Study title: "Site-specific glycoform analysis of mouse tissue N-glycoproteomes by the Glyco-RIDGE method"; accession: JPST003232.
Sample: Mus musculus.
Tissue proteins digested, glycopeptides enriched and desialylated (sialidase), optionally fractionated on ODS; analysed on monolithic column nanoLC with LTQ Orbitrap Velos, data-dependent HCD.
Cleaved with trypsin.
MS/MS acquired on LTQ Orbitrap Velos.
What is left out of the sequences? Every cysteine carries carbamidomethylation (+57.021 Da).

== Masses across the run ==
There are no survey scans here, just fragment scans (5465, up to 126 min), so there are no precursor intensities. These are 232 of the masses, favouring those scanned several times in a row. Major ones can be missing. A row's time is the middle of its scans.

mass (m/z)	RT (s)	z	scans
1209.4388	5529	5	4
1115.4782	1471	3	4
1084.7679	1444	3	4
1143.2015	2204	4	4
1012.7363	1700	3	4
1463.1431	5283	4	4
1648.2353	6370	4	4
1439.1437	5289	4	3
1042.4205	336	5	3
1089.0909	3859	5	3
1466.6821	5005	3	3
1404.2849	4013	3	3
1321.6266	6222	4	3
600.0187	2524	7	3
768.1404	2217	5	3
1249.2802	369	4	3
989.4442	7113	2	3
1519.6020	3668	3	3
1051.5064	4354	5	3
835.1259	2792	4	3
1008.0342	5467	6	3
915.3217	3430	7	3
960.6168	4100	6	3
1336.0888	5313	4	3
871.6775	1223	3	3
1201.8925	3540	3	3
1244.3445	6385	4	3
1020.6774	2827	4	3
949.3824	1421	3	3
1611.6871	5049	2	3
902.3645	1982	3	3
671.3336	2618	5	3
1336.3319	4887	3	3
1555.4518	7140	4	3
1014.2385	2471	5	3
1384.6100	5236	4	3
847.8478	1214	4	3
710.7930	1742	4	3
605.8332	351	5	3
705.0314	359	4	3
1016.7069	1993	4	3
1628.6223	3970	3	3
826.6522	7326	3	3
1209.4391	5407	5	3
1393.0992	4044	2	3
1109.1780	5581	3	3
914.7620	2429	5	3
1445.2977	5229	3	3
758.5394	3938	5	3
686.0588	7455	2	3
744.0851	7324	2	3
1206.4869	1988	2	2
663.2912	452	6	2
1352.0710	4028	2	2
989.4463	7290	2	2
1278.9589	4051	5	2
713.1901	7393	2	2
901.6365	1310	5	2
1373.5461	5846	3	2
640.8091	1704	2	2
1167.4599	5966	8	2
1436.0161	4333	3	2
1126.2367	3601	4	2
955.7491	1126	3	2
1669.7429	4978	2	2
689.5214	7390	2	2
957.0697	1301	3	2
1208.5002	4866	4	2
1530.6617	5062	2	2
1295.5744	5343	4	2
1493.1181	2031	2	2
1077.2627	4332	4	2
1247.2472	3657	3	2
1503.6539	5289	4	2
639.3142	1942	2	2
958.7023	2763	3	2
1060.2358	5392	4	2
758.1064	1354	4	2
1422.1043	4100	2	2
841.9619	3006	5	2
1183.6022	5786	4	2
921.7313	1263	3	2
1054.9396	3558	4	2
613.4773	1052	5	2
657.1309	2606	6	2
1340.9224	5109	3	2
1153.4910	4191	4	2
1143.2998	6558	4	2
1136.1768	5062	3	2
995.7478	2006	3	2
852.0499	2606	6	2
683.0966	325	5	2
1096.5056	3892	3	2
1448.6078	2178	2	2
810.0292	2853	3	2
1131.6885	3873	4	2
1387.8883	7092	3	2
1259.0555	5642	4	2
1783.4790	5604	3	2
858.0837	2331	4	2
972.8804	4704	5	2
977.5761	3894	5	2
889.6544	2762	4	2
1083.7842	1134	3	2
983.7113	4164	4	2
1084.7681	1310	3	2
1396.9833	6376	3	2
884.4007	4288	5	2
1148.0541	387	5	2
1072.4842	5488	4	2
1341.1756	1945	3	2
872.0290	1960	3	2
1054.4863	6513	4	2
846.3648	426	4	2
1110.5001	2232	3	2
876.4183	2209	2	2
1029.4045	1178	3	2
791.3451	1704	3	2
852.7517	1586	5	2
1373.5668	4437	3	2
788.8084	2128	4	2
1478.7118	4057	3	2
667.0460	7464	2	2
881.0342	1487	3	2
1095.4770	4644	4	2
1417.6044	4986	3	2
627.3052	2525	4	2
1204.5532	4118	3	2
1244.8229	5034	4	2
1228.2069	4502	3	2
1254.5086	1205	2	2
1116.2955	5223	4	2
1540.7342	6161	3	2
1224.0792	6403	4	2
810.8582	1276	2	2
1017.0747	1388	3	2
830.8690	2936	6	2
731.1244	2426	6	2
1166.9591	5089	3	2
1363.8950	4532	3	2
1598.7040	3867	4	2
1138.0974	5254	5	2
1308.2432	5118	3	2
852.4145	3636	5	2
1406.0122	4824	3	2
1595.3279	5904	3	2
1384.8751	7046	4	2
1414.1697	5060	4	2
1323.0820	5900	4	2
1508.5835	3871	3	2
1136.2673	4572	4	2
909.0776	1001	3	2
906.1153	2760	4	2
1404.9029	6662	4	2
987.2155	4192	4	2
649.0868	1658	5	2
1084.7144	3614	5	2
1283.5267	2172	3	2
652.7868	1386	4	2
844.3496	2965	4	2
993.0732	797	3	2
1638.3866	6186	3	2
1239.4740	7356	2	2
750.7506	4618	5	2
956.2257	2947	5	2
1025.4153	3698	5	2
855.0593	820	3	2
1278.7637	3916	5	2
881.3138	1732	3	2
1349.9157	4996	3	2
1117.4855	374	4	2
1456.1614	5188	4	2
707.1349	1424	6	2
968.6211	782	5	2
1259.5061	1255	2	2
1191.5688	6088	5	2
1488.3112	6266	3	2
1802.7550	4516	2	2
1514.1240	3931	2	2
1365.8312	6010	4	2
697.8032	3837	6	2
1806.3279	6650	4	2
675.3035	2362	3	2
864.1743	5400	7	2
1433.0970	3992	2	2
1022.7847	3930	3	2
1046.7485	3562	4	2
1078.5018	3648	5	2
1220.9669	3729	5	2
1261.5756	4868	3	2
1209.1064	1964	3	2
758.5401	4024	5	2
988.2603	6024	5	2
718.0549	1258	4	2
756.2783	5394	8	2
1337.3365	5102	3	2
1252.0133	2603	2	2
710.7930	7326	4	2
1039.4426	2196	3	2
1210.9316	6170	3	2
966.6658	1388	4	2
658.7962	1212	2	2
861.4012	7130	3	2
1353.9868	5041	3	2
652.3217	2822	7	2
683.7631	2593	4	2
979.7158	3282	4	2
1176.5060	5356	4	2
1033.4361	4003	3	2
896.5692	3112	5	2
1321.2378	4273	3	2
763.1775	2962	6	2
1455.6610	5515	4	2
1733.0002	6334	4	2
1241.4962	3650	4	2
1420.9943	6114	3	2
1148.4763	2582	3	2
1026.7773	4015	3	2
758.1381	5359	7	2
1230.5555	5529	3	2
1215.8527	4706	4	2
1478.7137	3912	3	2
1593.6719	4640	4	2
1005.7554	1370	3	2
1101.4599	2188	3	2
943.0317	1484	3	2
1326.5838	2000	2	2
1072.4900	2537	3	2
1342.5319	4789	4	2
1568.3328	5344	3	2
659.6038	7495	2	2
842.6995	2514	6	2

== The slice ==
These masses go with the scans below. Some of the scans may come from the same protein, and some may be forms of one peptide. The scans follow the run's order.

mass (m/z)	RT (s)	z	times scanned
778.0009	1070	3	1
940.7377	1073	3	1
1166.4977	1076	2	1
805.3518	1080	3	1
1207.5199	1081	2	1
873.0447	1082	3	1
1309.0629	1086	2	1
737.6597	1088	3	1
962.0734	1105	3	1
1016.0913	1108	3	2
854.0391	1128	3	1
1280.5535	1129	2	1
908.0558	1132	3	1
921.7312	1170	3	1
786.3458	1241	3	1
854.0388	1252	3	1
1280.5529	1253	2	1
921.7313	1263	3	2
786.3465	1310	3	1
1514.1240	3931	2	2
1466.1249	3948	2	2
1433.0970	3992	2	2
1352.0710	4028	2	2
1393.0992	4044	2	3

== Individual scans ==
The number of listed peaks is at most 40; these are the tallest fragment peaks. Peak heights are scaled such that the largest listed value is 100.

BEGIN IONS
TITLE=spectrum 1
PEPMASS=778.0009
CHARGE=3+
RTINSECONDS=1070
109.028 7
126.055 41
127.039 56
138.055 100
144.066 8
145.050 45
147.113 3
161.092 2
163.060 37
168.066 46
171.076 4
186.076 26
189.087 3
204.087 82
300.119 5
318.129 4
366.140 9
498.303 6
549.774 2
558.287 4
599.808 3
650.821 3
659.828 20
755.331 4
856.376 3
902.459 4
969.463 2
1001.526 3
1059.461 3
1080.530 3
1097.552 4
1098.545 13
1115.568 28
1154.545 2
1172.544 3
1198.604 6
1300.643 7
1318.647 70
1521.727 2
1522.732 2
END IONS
Peptide matches: {"STEVSN[+1216.4229]HTLK": 0.90}
Annotation:
147.113 y(1)
498.303 y(4)
189.087 b(2)
318.129 b(3)
755.331 b(7)
856.376 b(8)
969.463 b(9)
171.076 b(2)-H2O
300.119 b(3)-H2O
161.092 a(2)
138.055 oxonium HexNAc fragment
144.066 oxonium HexNAc fragment
168.066 oxonium HexNAc-2H2O
186.076 oxonium HexNAc-H2O
204.087 oxonium HexNAc
366.140 oxonium HexHexNAc
558.287 Y0++
659.828 Y1++
1115.568 Y0
1318.647 Y1
1521.727 Y2
1522.732 Y2 M+1

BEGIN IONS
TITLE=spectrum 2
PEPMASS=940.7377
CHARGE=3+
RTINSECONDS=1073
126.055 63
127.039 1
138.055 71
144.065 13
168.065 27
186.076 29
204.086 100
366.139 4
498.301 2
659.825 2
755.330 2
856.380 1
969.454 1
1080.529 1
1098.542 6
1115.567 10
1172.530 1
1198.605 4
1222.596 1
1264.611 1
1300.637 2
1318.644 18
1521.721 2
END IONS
Peptide matches: {"STEVSN[+1704.6347]HTLK": 0.90}
Annotation:
498.301 y(4)
755.330 b(7)
856.380 b(8)
969.454 b(9)
138.055 oxonium HexNAc fragment
144.065 oxonium HexNAc fragment
168.065 oxonium HexNAc-2H2O
186.076 oxonium HexNAc-H2O
204.086 oxonium HexNAc
366.139 oxonium HexHexNAc
659.825 Y1++
1115.567 Y0
1318.644 Y1
1521.721 Y2

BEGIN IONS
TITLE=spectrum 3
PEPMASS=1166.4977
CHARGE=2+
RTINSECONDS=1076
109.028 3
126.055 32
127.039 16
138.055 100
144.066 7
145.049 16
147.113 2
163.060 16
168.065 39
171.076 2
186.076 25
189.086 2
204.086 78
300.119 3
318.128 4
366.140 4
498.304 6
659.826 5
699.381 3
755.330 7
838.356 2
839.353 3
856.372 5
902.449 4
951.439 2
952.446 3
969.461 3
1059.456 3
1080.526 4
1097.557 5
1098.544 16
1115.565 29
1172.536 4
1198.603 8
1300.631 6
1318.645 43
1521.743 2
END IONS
Peptide matches: {"STEVSN[+1216.4229]HTLK": 0.90}
Annotation:
147.113 y(1)
498.304 y(4)
699.381 y(6)
189.086 b(2)
318.128 b(3)
755.330 b(7)
856.372 b(8)
969.461 b(9)
171.076 b(2)-H2O
300.119 b(3)-H2O
839.353 b(8)-NH3
138.055 oxonium HexNAc fragment
144.066 oxonium HexNAc fragment
168.065 oxonium HexNAc-2H2O
186.076 oxonium HexNAc-H2O
204.086 oxonium HexNAc
366.140 oxonium HexHexNAc
659.826 Y1++
1115.565 Y0
1318.645 Y1

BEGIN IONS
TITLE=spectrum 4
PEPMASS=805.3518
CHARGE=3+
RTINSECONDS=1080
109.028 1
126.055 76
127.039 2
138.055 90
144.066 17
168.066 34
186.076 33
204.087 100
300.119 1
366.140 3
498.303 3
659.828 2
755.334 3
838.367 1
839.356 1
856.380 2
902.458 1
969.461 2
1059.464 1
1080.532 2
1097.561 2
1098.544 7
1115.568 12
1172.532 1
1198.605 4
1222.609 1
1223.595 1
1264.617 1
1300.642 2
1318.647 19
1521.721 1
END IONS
Peptide matches: {"STEVSN[+1298.4760]HTLK": 0.90}
Annotation:
498.303 y(4)
755.334 b(7)
856.380 b(8)
969.461 b(9)
300.119 b(3)-H2O
838.367 b(8)-H2O
839.356 b(8)-NH3
138.055 oxonium HexNAc fragment
144.066 oxonium HexNAc fragment
168.066 oxonium HexNAc-2H2O
186.076 oxonium HexNAc-H2O
204.087 oxonium HexNAc
366.140 oxonium HexHexNAc
659.828 Y1++
1115.568 Y0
1318.647 Y1
1521.721 Y2

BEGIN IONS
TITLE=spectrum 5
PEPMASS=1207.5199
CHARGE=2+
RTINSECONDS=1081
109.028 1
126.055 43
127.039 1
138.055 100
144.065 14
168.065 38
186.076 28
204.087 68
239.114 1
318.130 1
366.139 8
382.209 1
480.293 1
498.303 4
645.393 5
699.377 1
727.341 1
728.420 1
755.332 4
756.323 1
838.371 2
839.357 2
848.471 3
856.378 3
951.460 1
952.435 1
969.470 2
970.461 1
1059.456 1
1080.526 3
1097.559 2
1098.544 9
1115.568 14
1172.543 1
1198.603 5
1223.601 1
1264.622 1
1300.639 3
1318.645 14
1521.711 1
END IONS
Peptide matches: {"STEVSN[+1298.4760]HTLK": 0.90}
Annotation:
498.303 y(4)
699.377 y(6)
318.130 b(3)
755.332 b(7)
856.378 b(8)
969.470 b(9)
480.293 y(4)-H2O
838.371 b(8)-H2O
839.357 b(8)-NH3
951.460 b(9)-H2O
952.435 b(9)-NH3
727.341 a(7)
138.055 oxonium HexNAc fragment
144.065 oxonium HexNAc fragment
168.065 oxonium HexNAc-2H2O
186.076 oxonium HexNAc-H2O
204.087 oxonium HexNAc
366.139 oxonium HexHexNAc
1115.568 Y0
1318.645 Y1
239.114 int. HT

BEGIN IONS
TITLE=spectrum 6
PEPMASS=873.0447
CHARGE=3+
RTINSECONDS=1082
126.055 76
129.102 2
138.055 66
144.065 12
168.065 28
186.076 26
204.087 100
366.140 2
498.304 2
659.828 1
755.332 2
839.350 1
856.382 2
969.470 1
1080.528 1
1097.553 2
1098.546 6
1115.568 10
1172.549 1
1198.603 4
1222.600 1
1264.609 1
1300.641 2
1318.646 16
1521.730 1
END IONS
Peptide matches: {"STEVSN[+1501.5553]HTLK": 0.90}
Annotation:
498.304 y(4)
755.332 b(7)
856.382 b(8)
969.470 b(9)
129.102 y(1)-H2O
839.350 b(8)-NH3
138.055 oxonium HexNAc fragment
144.065 oxonium HexNAc fragment
168.065 oxonium HexNAc-2H2O
186.076 oxonium HexNAc-H2O
204.087 oxonium HexNAc
366.140 oxonium HexHexNAc
659.828 Y1++
1115.568 Y0
1318.646 Y1
1521.730 Y2

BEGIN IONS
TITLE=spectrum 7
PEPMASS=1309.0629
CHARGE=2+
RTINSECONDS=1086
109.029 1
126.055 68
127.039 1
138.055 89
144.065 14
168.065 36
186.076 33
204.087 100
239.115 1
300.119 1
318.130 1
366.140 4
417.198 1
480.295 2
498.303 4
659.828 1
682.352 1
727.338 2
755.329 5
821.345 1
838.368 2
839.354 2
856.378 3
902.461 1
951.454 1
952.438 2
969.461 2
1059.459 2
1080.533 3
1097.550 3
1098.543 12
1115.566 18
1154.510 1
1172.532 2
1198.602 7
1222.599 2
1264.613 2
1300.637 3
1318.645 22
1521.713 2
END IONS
Peptide matches: {"STEVSN[+1501.5553]HTLK": 0.90}
Annotation:
498.303 y(4)
318.130 b(3)
417.198 b(4)
755.329 b(7)
856.378 b(8)
969.461 b(9)
480.295 y(4)-H2O
682.352 y(6)-NH3
300.119 b(3)-H2O
838.368 b(8)-H2O
839.354 b(8)-NH3
951.454 b(9)-H2O
952.438 b(9)-NH3
727.338 a(7)
138.055 oxonium HexNAc fragment
144.065 oxonium HexNAc fragment
168.065 oxonium HexNAc-2H2O
186.076 oxonium HexNAc-H2O
204.087 oxonium HexNAc
366.140 oxonium HexHexNAc
659.828 Y1++
1115.566 Y0
1318.645 Y1
1521.713 Y2
239.115 int. HT

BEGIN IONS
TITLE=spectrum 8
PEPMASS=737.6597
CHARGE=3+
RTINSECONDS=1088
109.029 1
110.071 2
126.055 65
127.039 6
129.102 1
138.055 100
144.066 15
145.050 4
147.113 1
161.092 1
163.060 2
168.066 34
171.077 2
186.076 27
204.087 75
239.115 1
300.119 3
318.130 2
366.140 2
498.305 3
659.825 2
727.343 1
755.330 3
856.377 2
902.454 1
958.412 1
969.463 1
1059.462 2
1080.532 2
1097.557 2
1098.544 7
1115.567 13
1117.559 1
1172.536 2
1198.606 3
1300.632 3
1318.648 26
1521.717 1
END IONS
Peptide matches: {"STEVSN[+1095.3966]HTLK": 0.90}
Annotation:
147.113 y(1)
498.305 y(4)
318.130 b(3)
755.330 b(7)
856.377 b(8)
969.463 b(9)
129.102 y(1)-H2O
171.077 b(2)-H2O
300.119 b(3)-H2O
161.092 a(2)
727.343 a(7)
138.055 oxonium HexNAc fragment
144.066 oxonium HexNAc fragment
168.066 oxonium HexNAc-2H2O
186.076 oxonium HexNAc-H2O
204.087 oxonium HexNAc
366.140 oxonium HexHexNAc
659.825 Y1++
1115.567 Y0
1318.648 Y1
1521.717 Y2
239.115 int. HT
110.071 imm. H

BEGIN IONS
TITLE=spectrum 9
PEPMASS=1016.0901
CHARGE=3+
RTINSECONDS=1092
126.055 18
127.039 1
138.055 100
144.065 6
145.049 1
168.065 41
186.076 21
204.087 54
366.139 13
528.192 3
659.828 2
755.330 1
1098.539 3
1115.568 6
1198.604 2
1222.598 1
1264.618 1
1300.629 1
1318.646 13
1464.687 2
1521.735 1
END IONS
Peptide matches: no reliable match

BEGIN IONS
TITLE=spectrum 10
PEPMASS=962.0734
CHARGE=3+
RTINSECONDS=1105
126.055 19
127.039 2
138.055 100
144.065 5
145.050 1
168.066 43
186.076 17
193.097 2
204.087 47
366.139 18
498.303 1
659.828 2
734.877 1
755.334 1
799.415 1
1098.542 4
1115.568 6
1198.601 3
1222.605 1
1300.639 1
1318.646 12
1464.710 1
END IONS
Peptide matches: {"STEVSN[+1768.6395]HTLK": 0.90}
Annotation:
498.303 y(4)
755.334 b(7)
138.055 oxonium HexNAc fragment
144.065 oxonium HexNAc fragment
168.066 oxonium HexNAc-2H2O
186.076 oxonium HexNAc-H2O
204.087 oxonium HexNAc
366.139 oxonium HexHexNAc
659.828 Y1++
1115.568 Y0
1318.646 Y1
1464.710 Y1+Fuc

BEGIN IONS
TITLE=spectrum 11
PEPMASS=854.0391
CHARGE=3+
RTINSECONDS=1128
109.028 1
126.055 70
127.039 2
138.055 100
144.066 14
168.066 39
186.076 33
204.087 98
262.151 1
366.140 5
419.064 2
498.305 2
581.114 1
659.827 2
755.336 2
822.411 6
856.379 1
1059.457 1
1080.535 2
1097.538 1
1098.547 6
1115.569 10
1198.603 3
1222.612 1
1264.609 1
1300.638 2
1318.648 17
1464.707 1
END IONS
Peptide matches: {"STEVSN[+1444.5339]HTLK": 0.90}
Annotation:
498.305 y(4)
755.336 b(7)
856.379 b(8)
138.055 oxonium HexNAc fragment
144.066 oxonium HexNAc fragment
168.066 oxonium HexNAc-2H2O
186.076 oxonium HexNAc-H2O
204.087 oxonium HexNAc
366.140 oxonium HexHexNAc
659.827 Y1++
1115.569 Y0
1318.648 Y1
1464.707 Y1+Fuc

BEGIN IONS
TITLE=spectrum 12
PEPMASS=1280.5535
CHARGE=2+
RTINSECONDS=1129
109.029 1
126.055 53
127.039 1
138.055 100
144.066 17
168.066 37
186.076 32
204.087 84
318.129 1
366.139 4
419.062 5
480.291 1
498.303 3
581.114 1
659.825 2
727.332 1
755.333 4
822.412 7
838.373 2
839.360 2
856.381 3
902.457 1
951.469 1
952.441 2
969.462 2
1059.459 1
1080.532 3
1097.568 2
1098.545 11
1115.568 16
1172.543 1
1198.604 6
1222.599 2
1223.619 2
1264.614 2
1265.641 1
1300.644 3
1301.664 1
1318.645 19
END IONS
Peptide matches: {"STEVSNHTLK, glycosylated (about 1445 Da of glycan, composition uncertain)": 0.90}
Annotation:
498.303 y(4)
318.129 b(3)
755.333 b(7)
856.381 b(8)
969.462 b(9)
480.291 y(4)-H2O
838.373 b(8)-H2O
839.360 b(8)-NH3
952.441 b(9)-NH3
727.332 a(7)
138.055 oxonium HexNAc fragment
144.066 oxonium HexNAc fragment
168.066 oxonium HexNAc-2H2O
186.076 oxonium HexNAc-H2O
204.087 oxonium HexNAc
366.139 oxonium HexHexNAc
659.825 Y1++
1115.568 Y0
1318.645 Y1

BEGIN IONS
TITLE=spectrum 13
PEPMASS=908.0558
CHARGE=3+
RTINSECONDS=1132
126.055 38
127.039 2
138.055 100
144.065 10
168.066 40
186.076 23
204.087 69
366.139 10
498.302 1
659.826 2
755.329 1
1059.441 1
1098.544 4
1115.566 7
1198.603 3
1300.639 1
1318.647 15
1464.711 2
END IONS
Peptide matches: {"STEVSN[+1606.5867]HTLK": 0.90}
Annotation:
498.302 y(4)
755.329 b(7)
138.055 oxonium HexNAc fragment
144.065 oxonium HexNAc fragment
168.066 oxonium HexNAc-2H2O
186.076 oxonium HexNAc-H2O
204.087 oxonium HexNAc
366.139 oxonium HexHexNAc
659.826 Y1++
1115.566 Y0
1318.647 Y1
1464.711 Y1+Fuc

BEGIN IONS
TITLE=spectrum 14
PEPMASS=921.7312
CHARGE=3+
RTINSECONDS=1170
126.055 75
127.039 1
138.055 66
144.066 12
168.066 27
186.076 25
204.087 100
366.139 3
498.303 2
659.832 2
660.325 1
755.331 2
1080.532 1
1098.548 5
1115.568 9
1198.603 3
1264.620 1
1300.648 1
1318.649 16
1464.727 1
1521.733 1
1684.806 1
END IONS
Peptide matches: {"STEVSN[+1647.6132]HTLK": 0.90}
Annotation:
498.303 y(4)
755.331 b(7)
138.055 oxonium HexNAc fragment
144.066 oxonium HexNAc fragment
168.066 oxonium HexNAc-2H2O
186.076 oxonium HexNAc-H2O
204.087 oxonium HexNAc
366.139 oxonium HexHexNAc
659.832 Y1++
1115.568 Y0
1318.649 Y1
1464.727 Y1+Fuc
1521.733 Y2

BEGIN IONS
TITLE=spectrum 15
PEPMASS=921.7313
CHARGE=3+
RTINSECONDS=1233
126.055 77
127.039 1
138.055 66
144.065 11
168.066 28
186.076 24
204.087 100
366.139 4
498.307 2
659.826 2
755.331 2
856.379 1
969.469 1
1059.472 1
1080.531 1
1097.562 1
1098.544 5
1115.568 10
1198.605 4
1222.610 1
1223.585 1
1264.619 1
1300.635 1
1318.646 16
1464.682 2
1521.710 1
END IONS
Peptide matches: {"STEVSNHTLK with an N-glycan of about 1648 Da, composition not settled": 0.90}
Annotation:
498.307 y(4)
755.331 b(7)
856.379 b(8)
969.469 b(9)
138.055 oxonium HexNAc fragment
144.065 oxonium HexNAc fragment
168.066 oxonium HexNAc-2H2O
186.076 oxonium HexNAc-H2O
204.087 oxonium HexNAc
366.139 oxonium HexHexNAc
659.826 Y1++
1115.568 Y0
1318.646 Y1
1464.682 Y1+Fuc
1521.710 Y2

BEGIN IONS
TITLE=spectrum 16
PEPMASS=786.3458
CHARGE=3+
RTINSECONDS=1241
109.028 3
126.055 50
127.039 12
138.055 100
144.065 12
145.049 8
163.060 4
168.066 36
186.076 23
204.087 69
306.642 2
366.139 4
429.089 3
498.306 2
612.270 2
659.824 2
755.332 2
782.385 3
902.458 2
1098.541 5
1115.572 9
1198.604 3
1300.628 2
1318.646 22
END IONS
Peptide matches: {"STEVSNHTLK, glycosylated (about 1241 Da of glycan, composition uncertain)": 0.90}
Annotation:
498.306 y(4)
755.332 b(7)
138.055 oxonium HexNAc fragment
144.065 oxonium HexNAc fragment
168.066 oxonium HexNAc-2H2O
186.076 oxonium HexNAc-H2O
204.087 oxonium HexNAc
366.139 oxonium HexHexNAc
659.824 Y1++
1115.572 Y0
1318.646 Y1

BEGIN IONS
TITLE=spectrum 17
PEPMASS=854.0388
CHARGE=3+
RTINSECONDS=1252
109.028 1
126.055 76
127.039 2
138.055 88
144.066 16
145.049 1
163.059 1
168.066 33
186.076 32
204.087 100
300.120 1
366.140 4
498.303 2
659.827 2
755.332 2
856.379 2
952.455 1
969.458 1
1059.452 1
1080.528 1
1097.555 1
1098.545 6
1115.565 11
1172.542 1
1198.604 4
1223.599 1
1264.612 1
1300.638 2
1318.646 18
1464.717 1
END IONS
Peptide matches: {"STEVSN[+1444.5339]HTLK": 0.90}
Annotation:
498.303 y(4)
755.332 b(7)
856.379 b(8)
969.458 b(9)
300.120 b(3)-H2O
952.455 b(9)-NH3
138.055 oxonium HexNAc fragment
144.066 oxonium HexNAc fragment
168.066 oxonium HexNAc-2H2O
186.076 oxonium HexNAc-H2O
204.087 oxonium HexNAc
366.140 oxonium HexHexNAc
659.827 Y1++
1115.565 Y0
1318.646 Y1
1464.717 Y1+Fuc

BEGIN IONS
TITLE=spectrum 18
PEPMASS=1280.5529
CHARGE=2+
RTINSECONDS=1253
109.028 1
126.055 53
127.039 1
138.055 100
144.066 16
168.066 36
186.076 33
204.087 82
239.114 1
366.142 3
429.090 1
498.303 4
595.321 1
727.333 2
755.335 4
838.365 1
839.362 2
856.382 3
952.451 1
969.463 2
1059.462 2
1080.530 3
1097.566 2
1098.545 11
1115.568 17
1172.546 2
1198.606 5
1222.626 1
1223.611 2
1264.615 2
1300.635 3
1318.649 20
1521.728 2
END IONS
Peptide matches: {"STEVSNHTLK carrying about 1445 Da of N-glycan of unsettled composition": 0.90}
Annotation:
498.303 y(4)
755.335 b(7)
856.382 b(8)
969.463 b(9)
595.321 y(5)-NH3
838.365 b(8)-H2O
839.362 b(8)-NH3
952.451 b(9)-NH3
727.333 a(7)
138.055 oxonium HexNAc fragment
144.066 oxonium HexNAc fragment
168.066 oxonium HexNAc-2H2O
186.076 oxonium HexNAc-H2O
204.087 oxonium HexNAc
366.142 oxonium HexHexNAc
1115.568 Y0
1318.649 Y1
1521.728 Y2
239.114 int. HT

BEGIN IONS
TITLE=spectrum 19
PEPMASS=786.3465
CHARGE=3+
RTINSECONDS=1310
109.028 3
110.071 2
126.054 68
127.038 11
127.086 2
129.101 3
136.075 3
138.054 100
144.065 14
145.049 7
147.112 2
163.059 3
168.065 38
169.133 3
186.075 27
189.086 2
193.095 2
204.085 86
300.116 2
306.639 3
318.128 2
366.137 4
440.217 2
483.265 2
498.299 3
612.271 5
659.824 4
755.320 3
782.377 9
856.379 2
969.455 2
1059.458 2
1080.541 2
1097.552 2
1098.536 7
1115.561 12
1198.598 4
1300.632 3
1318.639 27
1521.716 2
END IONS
Peptide matches: {"STEVSN[+1241.4545]HTLK": 0.90}
Annotation:
147.112 y(1)
498.299 y(4)
189.086 b(2)
318.128 b(3)
755.320 b(7)
856.379 b(8)
969.455 b(9)
129.101 y(1)-H2O
300.116 b(3)-H2O
138.054 oxonium HexNAc fragment
144.065 oxonium HexNAc fragment
168.065 oxonium HexNAc-2H2O
186.075 oxonium HexNAc-H2O
204.085 oxonium HexNAc
366.137 oxonium HexHexNAc
440.217 Y1+++
659.824 Y1++
1115.561 Y0
1318.639 Y1
1521.716 Y2
110.071 imm. H

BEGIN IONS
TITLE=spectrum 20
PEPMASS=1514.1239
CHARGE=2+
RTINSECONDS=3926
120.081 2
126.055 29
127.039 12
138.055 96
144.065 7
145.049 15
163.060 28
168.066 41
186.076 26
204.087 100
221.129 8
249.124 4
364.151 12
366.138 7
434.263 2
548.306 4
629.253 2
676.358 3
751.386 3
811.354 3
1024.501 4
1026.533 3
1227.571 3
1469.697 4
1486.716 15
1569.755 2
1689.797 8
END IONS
Peptide matches: {"TFDVSNFQN[+1540.5285]SSIK": 0.90}
Annotation:
434.263 y(4)
548.306 y(5)
676.358 y(6)
1024.501 y(9)
249.124 b(2)
364.151 b(3)
811.354 b(7)
221.129 a(2)
138.055 oxonium HexNAc fragment
144.065 oxonium HexNAc fragment
168.066 oxonium HexNAc-2H2O
186.076 oxonium HexNAc-H2O
204.087 oxonium HexNAc
366.138 oxonium HexHexNAc
1486.716 Y0
1689.797 Y1
120.081 imm. F

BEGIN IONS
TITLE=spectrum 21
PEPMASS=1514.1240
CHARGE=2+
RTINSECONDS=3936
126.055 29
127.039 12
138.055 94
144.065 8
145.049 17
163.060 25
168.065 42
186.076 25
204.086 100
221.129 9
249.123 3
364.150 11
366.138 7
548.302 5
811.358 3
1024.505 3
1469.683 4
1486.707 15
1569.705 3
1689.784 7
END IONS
Peptide matches: {"TFDVSNFQN[+1540.5285]SSIK": 0.90}
Annotation:
548.302 y(5)
1024.505 y(9)
249.123 b(2)
364.150 b(3)
811.358 b(7)
221.129 a(2)
138.055 oxonium HexNAc fragment
144.065 oxonium HexNAc fragment
168.065 oxonium HexNAc-2H2O
186.076 oxonium HexNAc-H2O
204.086 oxonium HexNAc
366.138 oxonium HexHexNAc
1486.707 Y0
1689.784 Y1

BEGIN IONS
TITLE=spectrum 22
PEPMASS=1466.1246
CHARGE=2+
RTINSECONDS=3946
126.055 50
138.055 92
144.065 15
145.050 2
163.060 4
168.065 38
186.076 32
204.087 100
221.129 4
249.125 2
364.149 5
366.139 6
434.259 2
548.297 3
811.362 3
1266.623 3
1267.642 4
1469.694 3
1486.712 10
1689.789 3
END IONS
Peptide matches: {"TFDVSNFQNSSIK, glycosylated (about 1445 Da of glycan, composition uncertain)": 0.90}
Annotation:
434.259 y(4)
548.297 y(5)
249.125 b(2)
364.149 b(3)
811.362 b(7)
221.129 a(2)
138.055 oxonium HexNAc fragment
144.065 oxonium HexNAc fragment
168.065 oxonium HexNAc-2H2O
186.076 oxonium HexNAc-H2O
204.087 oxonium HexNAc
366.139 oxonium HexHexNAc
1486.712 Y0
1689.789 Y1

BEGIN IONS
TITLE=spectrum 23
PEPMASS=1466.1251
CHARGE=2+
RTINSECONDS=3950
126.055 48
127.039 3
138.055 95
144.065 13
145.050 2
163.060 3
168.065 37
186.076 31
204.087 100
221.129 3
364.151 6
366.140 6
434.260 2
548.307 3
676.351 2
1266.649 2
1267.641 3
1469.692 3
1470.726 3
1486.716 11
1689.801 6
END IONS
Peptide matches: {"TFDVSNFQNSSIK, glycosylated (about 1445 Da of glycan, composition uncertain)": 0.90}
Annotation:
434.260 y(4)
548.307 y(5)
676.351 y(6)
364.151 b(3)
221.129 a(2)
138.055 oxonium HexNAc fragment
144.065 oxonium HexNAc fragment
168.065 oxonium HexNAc-2H2O
186.076 oxonium HexNAc-H2O
204.087 oxonium HexNAc
366.140 oxonium HexHexNAc
1486.716 Y0
1689.801 Y1

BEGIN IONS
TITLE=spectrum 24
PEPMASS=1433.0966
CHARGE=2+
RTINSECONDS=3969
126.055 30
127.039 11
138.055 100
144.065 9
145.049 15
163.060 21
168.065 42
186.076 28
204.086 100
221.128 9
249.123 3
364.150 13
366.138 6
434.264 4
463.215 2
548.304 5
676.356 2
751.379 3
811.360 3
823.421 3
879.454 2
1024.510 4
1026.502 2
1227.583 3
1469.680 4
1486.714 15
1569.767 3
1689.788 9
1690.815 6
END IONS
Peptide matches: {"TFDVSNFQN[+1378.4757]SSIK": 0.90}
Annotation:
434.264 y(4)
548.304 y(5)
676.356 y(6)
823.421 y(7)
1024.510 y(9)
249.123 b(2)
364.150 b(3)
463.215 b(4)
811.360 b(7)
221.128 a(2)
138.055 oxonium HexNAc fragment
144.065 oxonium HexNAc fragment
168.065 oxonium HexNAc-2H2O
186.076 oxonium HexNAc-H2O
204.086 oxonium HexNAc
366.138 oxonium HexHexNAc
1486.714 Y0
1689.788 Y1

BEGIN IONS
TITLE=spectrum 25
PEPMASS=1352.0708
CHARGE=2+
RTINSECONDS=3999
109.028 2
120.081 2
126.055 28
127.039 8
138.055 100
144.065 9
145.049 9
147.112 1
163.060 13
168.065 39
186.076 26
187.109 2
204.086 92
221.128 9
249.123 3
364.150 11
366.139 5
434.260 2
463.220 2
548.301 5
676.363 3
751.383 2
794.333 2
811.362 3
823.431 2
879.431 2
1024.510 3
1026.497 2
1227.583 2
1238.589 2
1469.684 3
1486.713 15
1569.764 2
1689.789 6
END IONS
Peptide matches: {"TFDVSNFQN[+1216.4229]SSIK": 0.90}
Annotation:
147.112 y(1)
434.260 y(4)
548.301 y(5)
676.363 y(6)
823.431 y(7)
1024.510 y(9)
1238.589 y(11)
249.123 b(2)
364.150 b(3)
463.220 b(4)
811.362 b(7)
794.333 b(7)-NH3
221.128 a(2)
138.055 oxonium HexNAc fragment
144.065 oxonium HexNAc fragment
168.065 oxonium HexNAc-2H2O
186.076 oxonium HexNAc-H2O
204.086 oxonium HexNAc
366.139 oxonium HexHexNAc
1486.713 Y0
1689.789 Y1
187.109 int. VS
120.081 imm. F

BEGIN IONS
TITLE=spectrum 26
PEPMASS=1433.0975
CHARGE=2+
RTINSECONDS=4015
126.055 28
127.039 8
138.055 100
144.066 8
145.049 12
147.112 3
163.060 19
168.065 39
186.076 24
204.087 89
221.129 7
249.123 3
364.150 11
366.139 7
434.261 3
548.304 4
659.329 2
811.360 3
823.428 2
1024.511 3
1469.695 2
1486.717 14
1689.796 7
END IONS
Peptide matches: {"TFDVSNFQN[+1378.4757]SSIK": 0.90}
Annotation:
147.112 y(1)
434.261 y(4)
548.304 y(5)
823.428 y(7)
1024.511 y(9)
249.123 b(2)
364.150 b(3)
811.360 b(7)
659.329 y(6)-NH3
221.129 a(2)
138.055 oxonium HexNAc fragment
144.066 oxonium HexNAc fragment
168.065 oxonium HexNAc-2H2O
186.076 oxonium HexNAc-H2O
204.087 oxonium HexNAc
366.139 oxonium HexHexNAc
1486.717 Y0
1689.796 Y1

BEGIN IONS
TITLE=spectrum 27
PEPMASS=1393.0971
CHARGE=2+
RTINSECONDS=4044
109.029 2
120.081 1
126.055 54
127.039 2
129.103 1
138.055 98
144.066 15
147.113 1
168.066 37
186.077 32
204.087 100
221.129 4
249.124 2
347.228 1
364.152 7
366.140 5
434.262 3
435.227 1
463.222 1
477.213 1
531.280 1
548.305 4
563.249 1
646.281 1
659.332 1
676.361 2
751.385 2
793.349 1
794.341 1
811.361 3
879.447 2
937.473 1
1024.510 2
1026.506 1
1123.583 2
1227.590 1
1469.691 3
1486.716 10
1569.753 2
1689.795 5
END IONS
Peptide matches: {"TFDVSNFQN[+1298.4760]SSIK": 0.90}
Annotation:
147.113 y(1)
347.228 y(3)
434.262 y(4)
548.305 y(5)
676.361 y(6)
937.473 y(8)
1024.510 y(9)
1123.583 y(10)
249.124 b(2)
364.152 b(3)
463.222 b(4)
811.361 b(7)
129.103 y(1)-H2O
531.280 y(5)-NH3
659.332 y(6)-NH3
646.281 b(6)-H2O
793.349 b(7)-H2O
794.341 b(7)-NH3
221.129 a(2)
435.227 a(4)
138.055 oxonium HexNAc fragment
144.066 oxonium HexNAc fragment
168.066 oxonium HexNAc-2H2O
186.077 oxonium HexNAc-H2O
204.087 oxonium HexNAc
366.140 oxonium HexHexNAc
1486.716 Y0
1689.795 Y1
477.213 int. SNFQ
120.081 imm. F

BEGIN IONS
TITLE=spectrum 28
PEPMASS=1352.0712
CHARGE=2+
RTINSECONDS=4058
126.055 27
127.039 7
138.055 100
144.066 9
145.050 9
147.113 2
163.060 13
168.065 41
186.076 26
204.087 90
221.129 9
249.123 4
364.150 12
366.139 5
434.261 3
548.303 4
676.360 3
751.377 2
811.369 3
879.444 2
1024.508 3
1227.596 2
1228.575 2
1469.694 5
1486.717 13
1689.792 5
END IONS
Peptide matches: {"TFDVSNFQN[+1216.4229]SSIK": 0.90}
Annotation:
147.113 y(1)
434.261 y(4)
548.303 y(5)
676.360 y(6)
1024.508 y(9)
249.123 b(2)
364.150 b(3)
811.369 b(7)
221.129 a(2)
138.055 oxonium HexNAc fragment
144.066 oxonium HexNAc fragment
168.065 oxonium HexNAc-2H2O
186.076 oxonium HexNAc-H2O
204.087 oxonium HexNAc
366.139 oxonium HexHexNAc
1486.717 Y0
1689.792 Y1

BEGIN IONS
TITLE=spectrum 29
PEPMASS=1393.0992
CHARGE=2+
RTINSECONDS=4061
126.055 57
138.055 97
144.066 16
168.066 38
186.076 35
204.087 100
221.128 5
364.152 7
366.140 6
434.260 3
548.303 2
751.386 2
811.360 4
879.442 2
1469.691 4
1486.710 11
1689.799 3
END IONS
Peptide matches: {"TFDVSNFQN[+1298.4760]SSIK": 0.90}
Annotation:
434.260 y(4)
548.303 y(5)
364.152 b(3)
811.360 b(7)
221.128 a(2)
138.055 oxonium HexNAc fragment
144.066 oxonium HexNAc fragment
168.066 oxonium HexNAc-2H2O
186.076 oxonium HexNAc-H2O
204.087 oxonium HexNAc
366.140 oxonium HexHexNAc
1486.710 Y0
1689.799 Y1

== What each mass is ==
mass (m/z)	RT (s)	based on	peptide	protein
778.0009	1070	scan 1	STEVSN[+1216.4229]HTLK	Ace
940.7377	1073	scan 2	STEVSN[+1704.6347]HTLK	Ace
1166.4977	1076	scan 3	STEVSN[+1216.4229]HTLK	Ace
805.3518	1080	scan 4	STEVSN[+1298.4760]HTLK	Ace
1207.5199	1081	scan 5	STEVSN[+1298.4760]HTLK	Ace
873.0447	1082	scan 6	STEVSN[+1501.5553]HTLK	Ace
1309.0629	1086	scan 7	STEVSN[+1501.5553]HTLK	Ace
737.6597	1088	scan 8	STEVSN[+1095.3966]HTLK	Ace
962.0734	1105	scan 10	STEVSN[+1768.6395]HTLK	Ace
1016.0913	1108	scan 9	unlabelled	-
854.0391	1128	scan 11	STEVSN[+1444.5339]HTLK	Ace
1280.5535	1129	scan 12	STEVSNHTLK carrying about 1445 Da of N-glycan of unsettled composition	Ace
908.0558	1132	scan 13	STEVSN[+1606.5867]HTLK	Ace
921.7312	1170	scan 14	STEVSN[+1647.6132]HTLK	Ace
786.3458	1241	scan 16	STEVSNHTLK plus an N-glycan near 1241 Da; its composition is open	Ace
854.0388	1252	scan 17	STEVSN[+1444.5339]HTLK	Ace
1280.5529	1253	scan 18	STEVSNHTLK with an N-glycan of about 1445 Da, composition not settled	Ace
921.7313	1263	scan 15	STEVSNHTLK with an N-glycan of about 1648 Da, composition not settled	Ace
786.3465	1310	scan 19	STEVSN[+1241.4545]HTLK	Ace
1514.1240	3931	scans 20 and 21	TFDVSNFQN[+1540.5285]SSIK	Ace
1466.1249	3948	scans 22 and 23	TFDVSNFQNSSIK plus an N-glycan near 1445 Da; its composition is open	Ace
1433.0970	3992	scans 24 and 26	TFDVSNFQN[+1378.4757]SSIK	Ace
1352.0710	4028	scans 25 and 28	TFDVSNFQN[+1216.4229]SSIK	Ace
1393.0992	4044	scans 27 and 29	TFDVSNFQN[+1298.4760]SSIK	Ace

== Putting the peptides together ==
- Scans 1, 2, 3, 4, 5, 6, 7, 8, 10, 11, 12, 13, 14, 15, 16, 17, 18, 19, 20, 21, 22, 23, 24, 25, 26, 27, 28 and 29: 2 peptides of Angiotensin-converting enzyme (Ace, P09470). These scans cover residues 695-704 and 711-723 of its 1312 residues.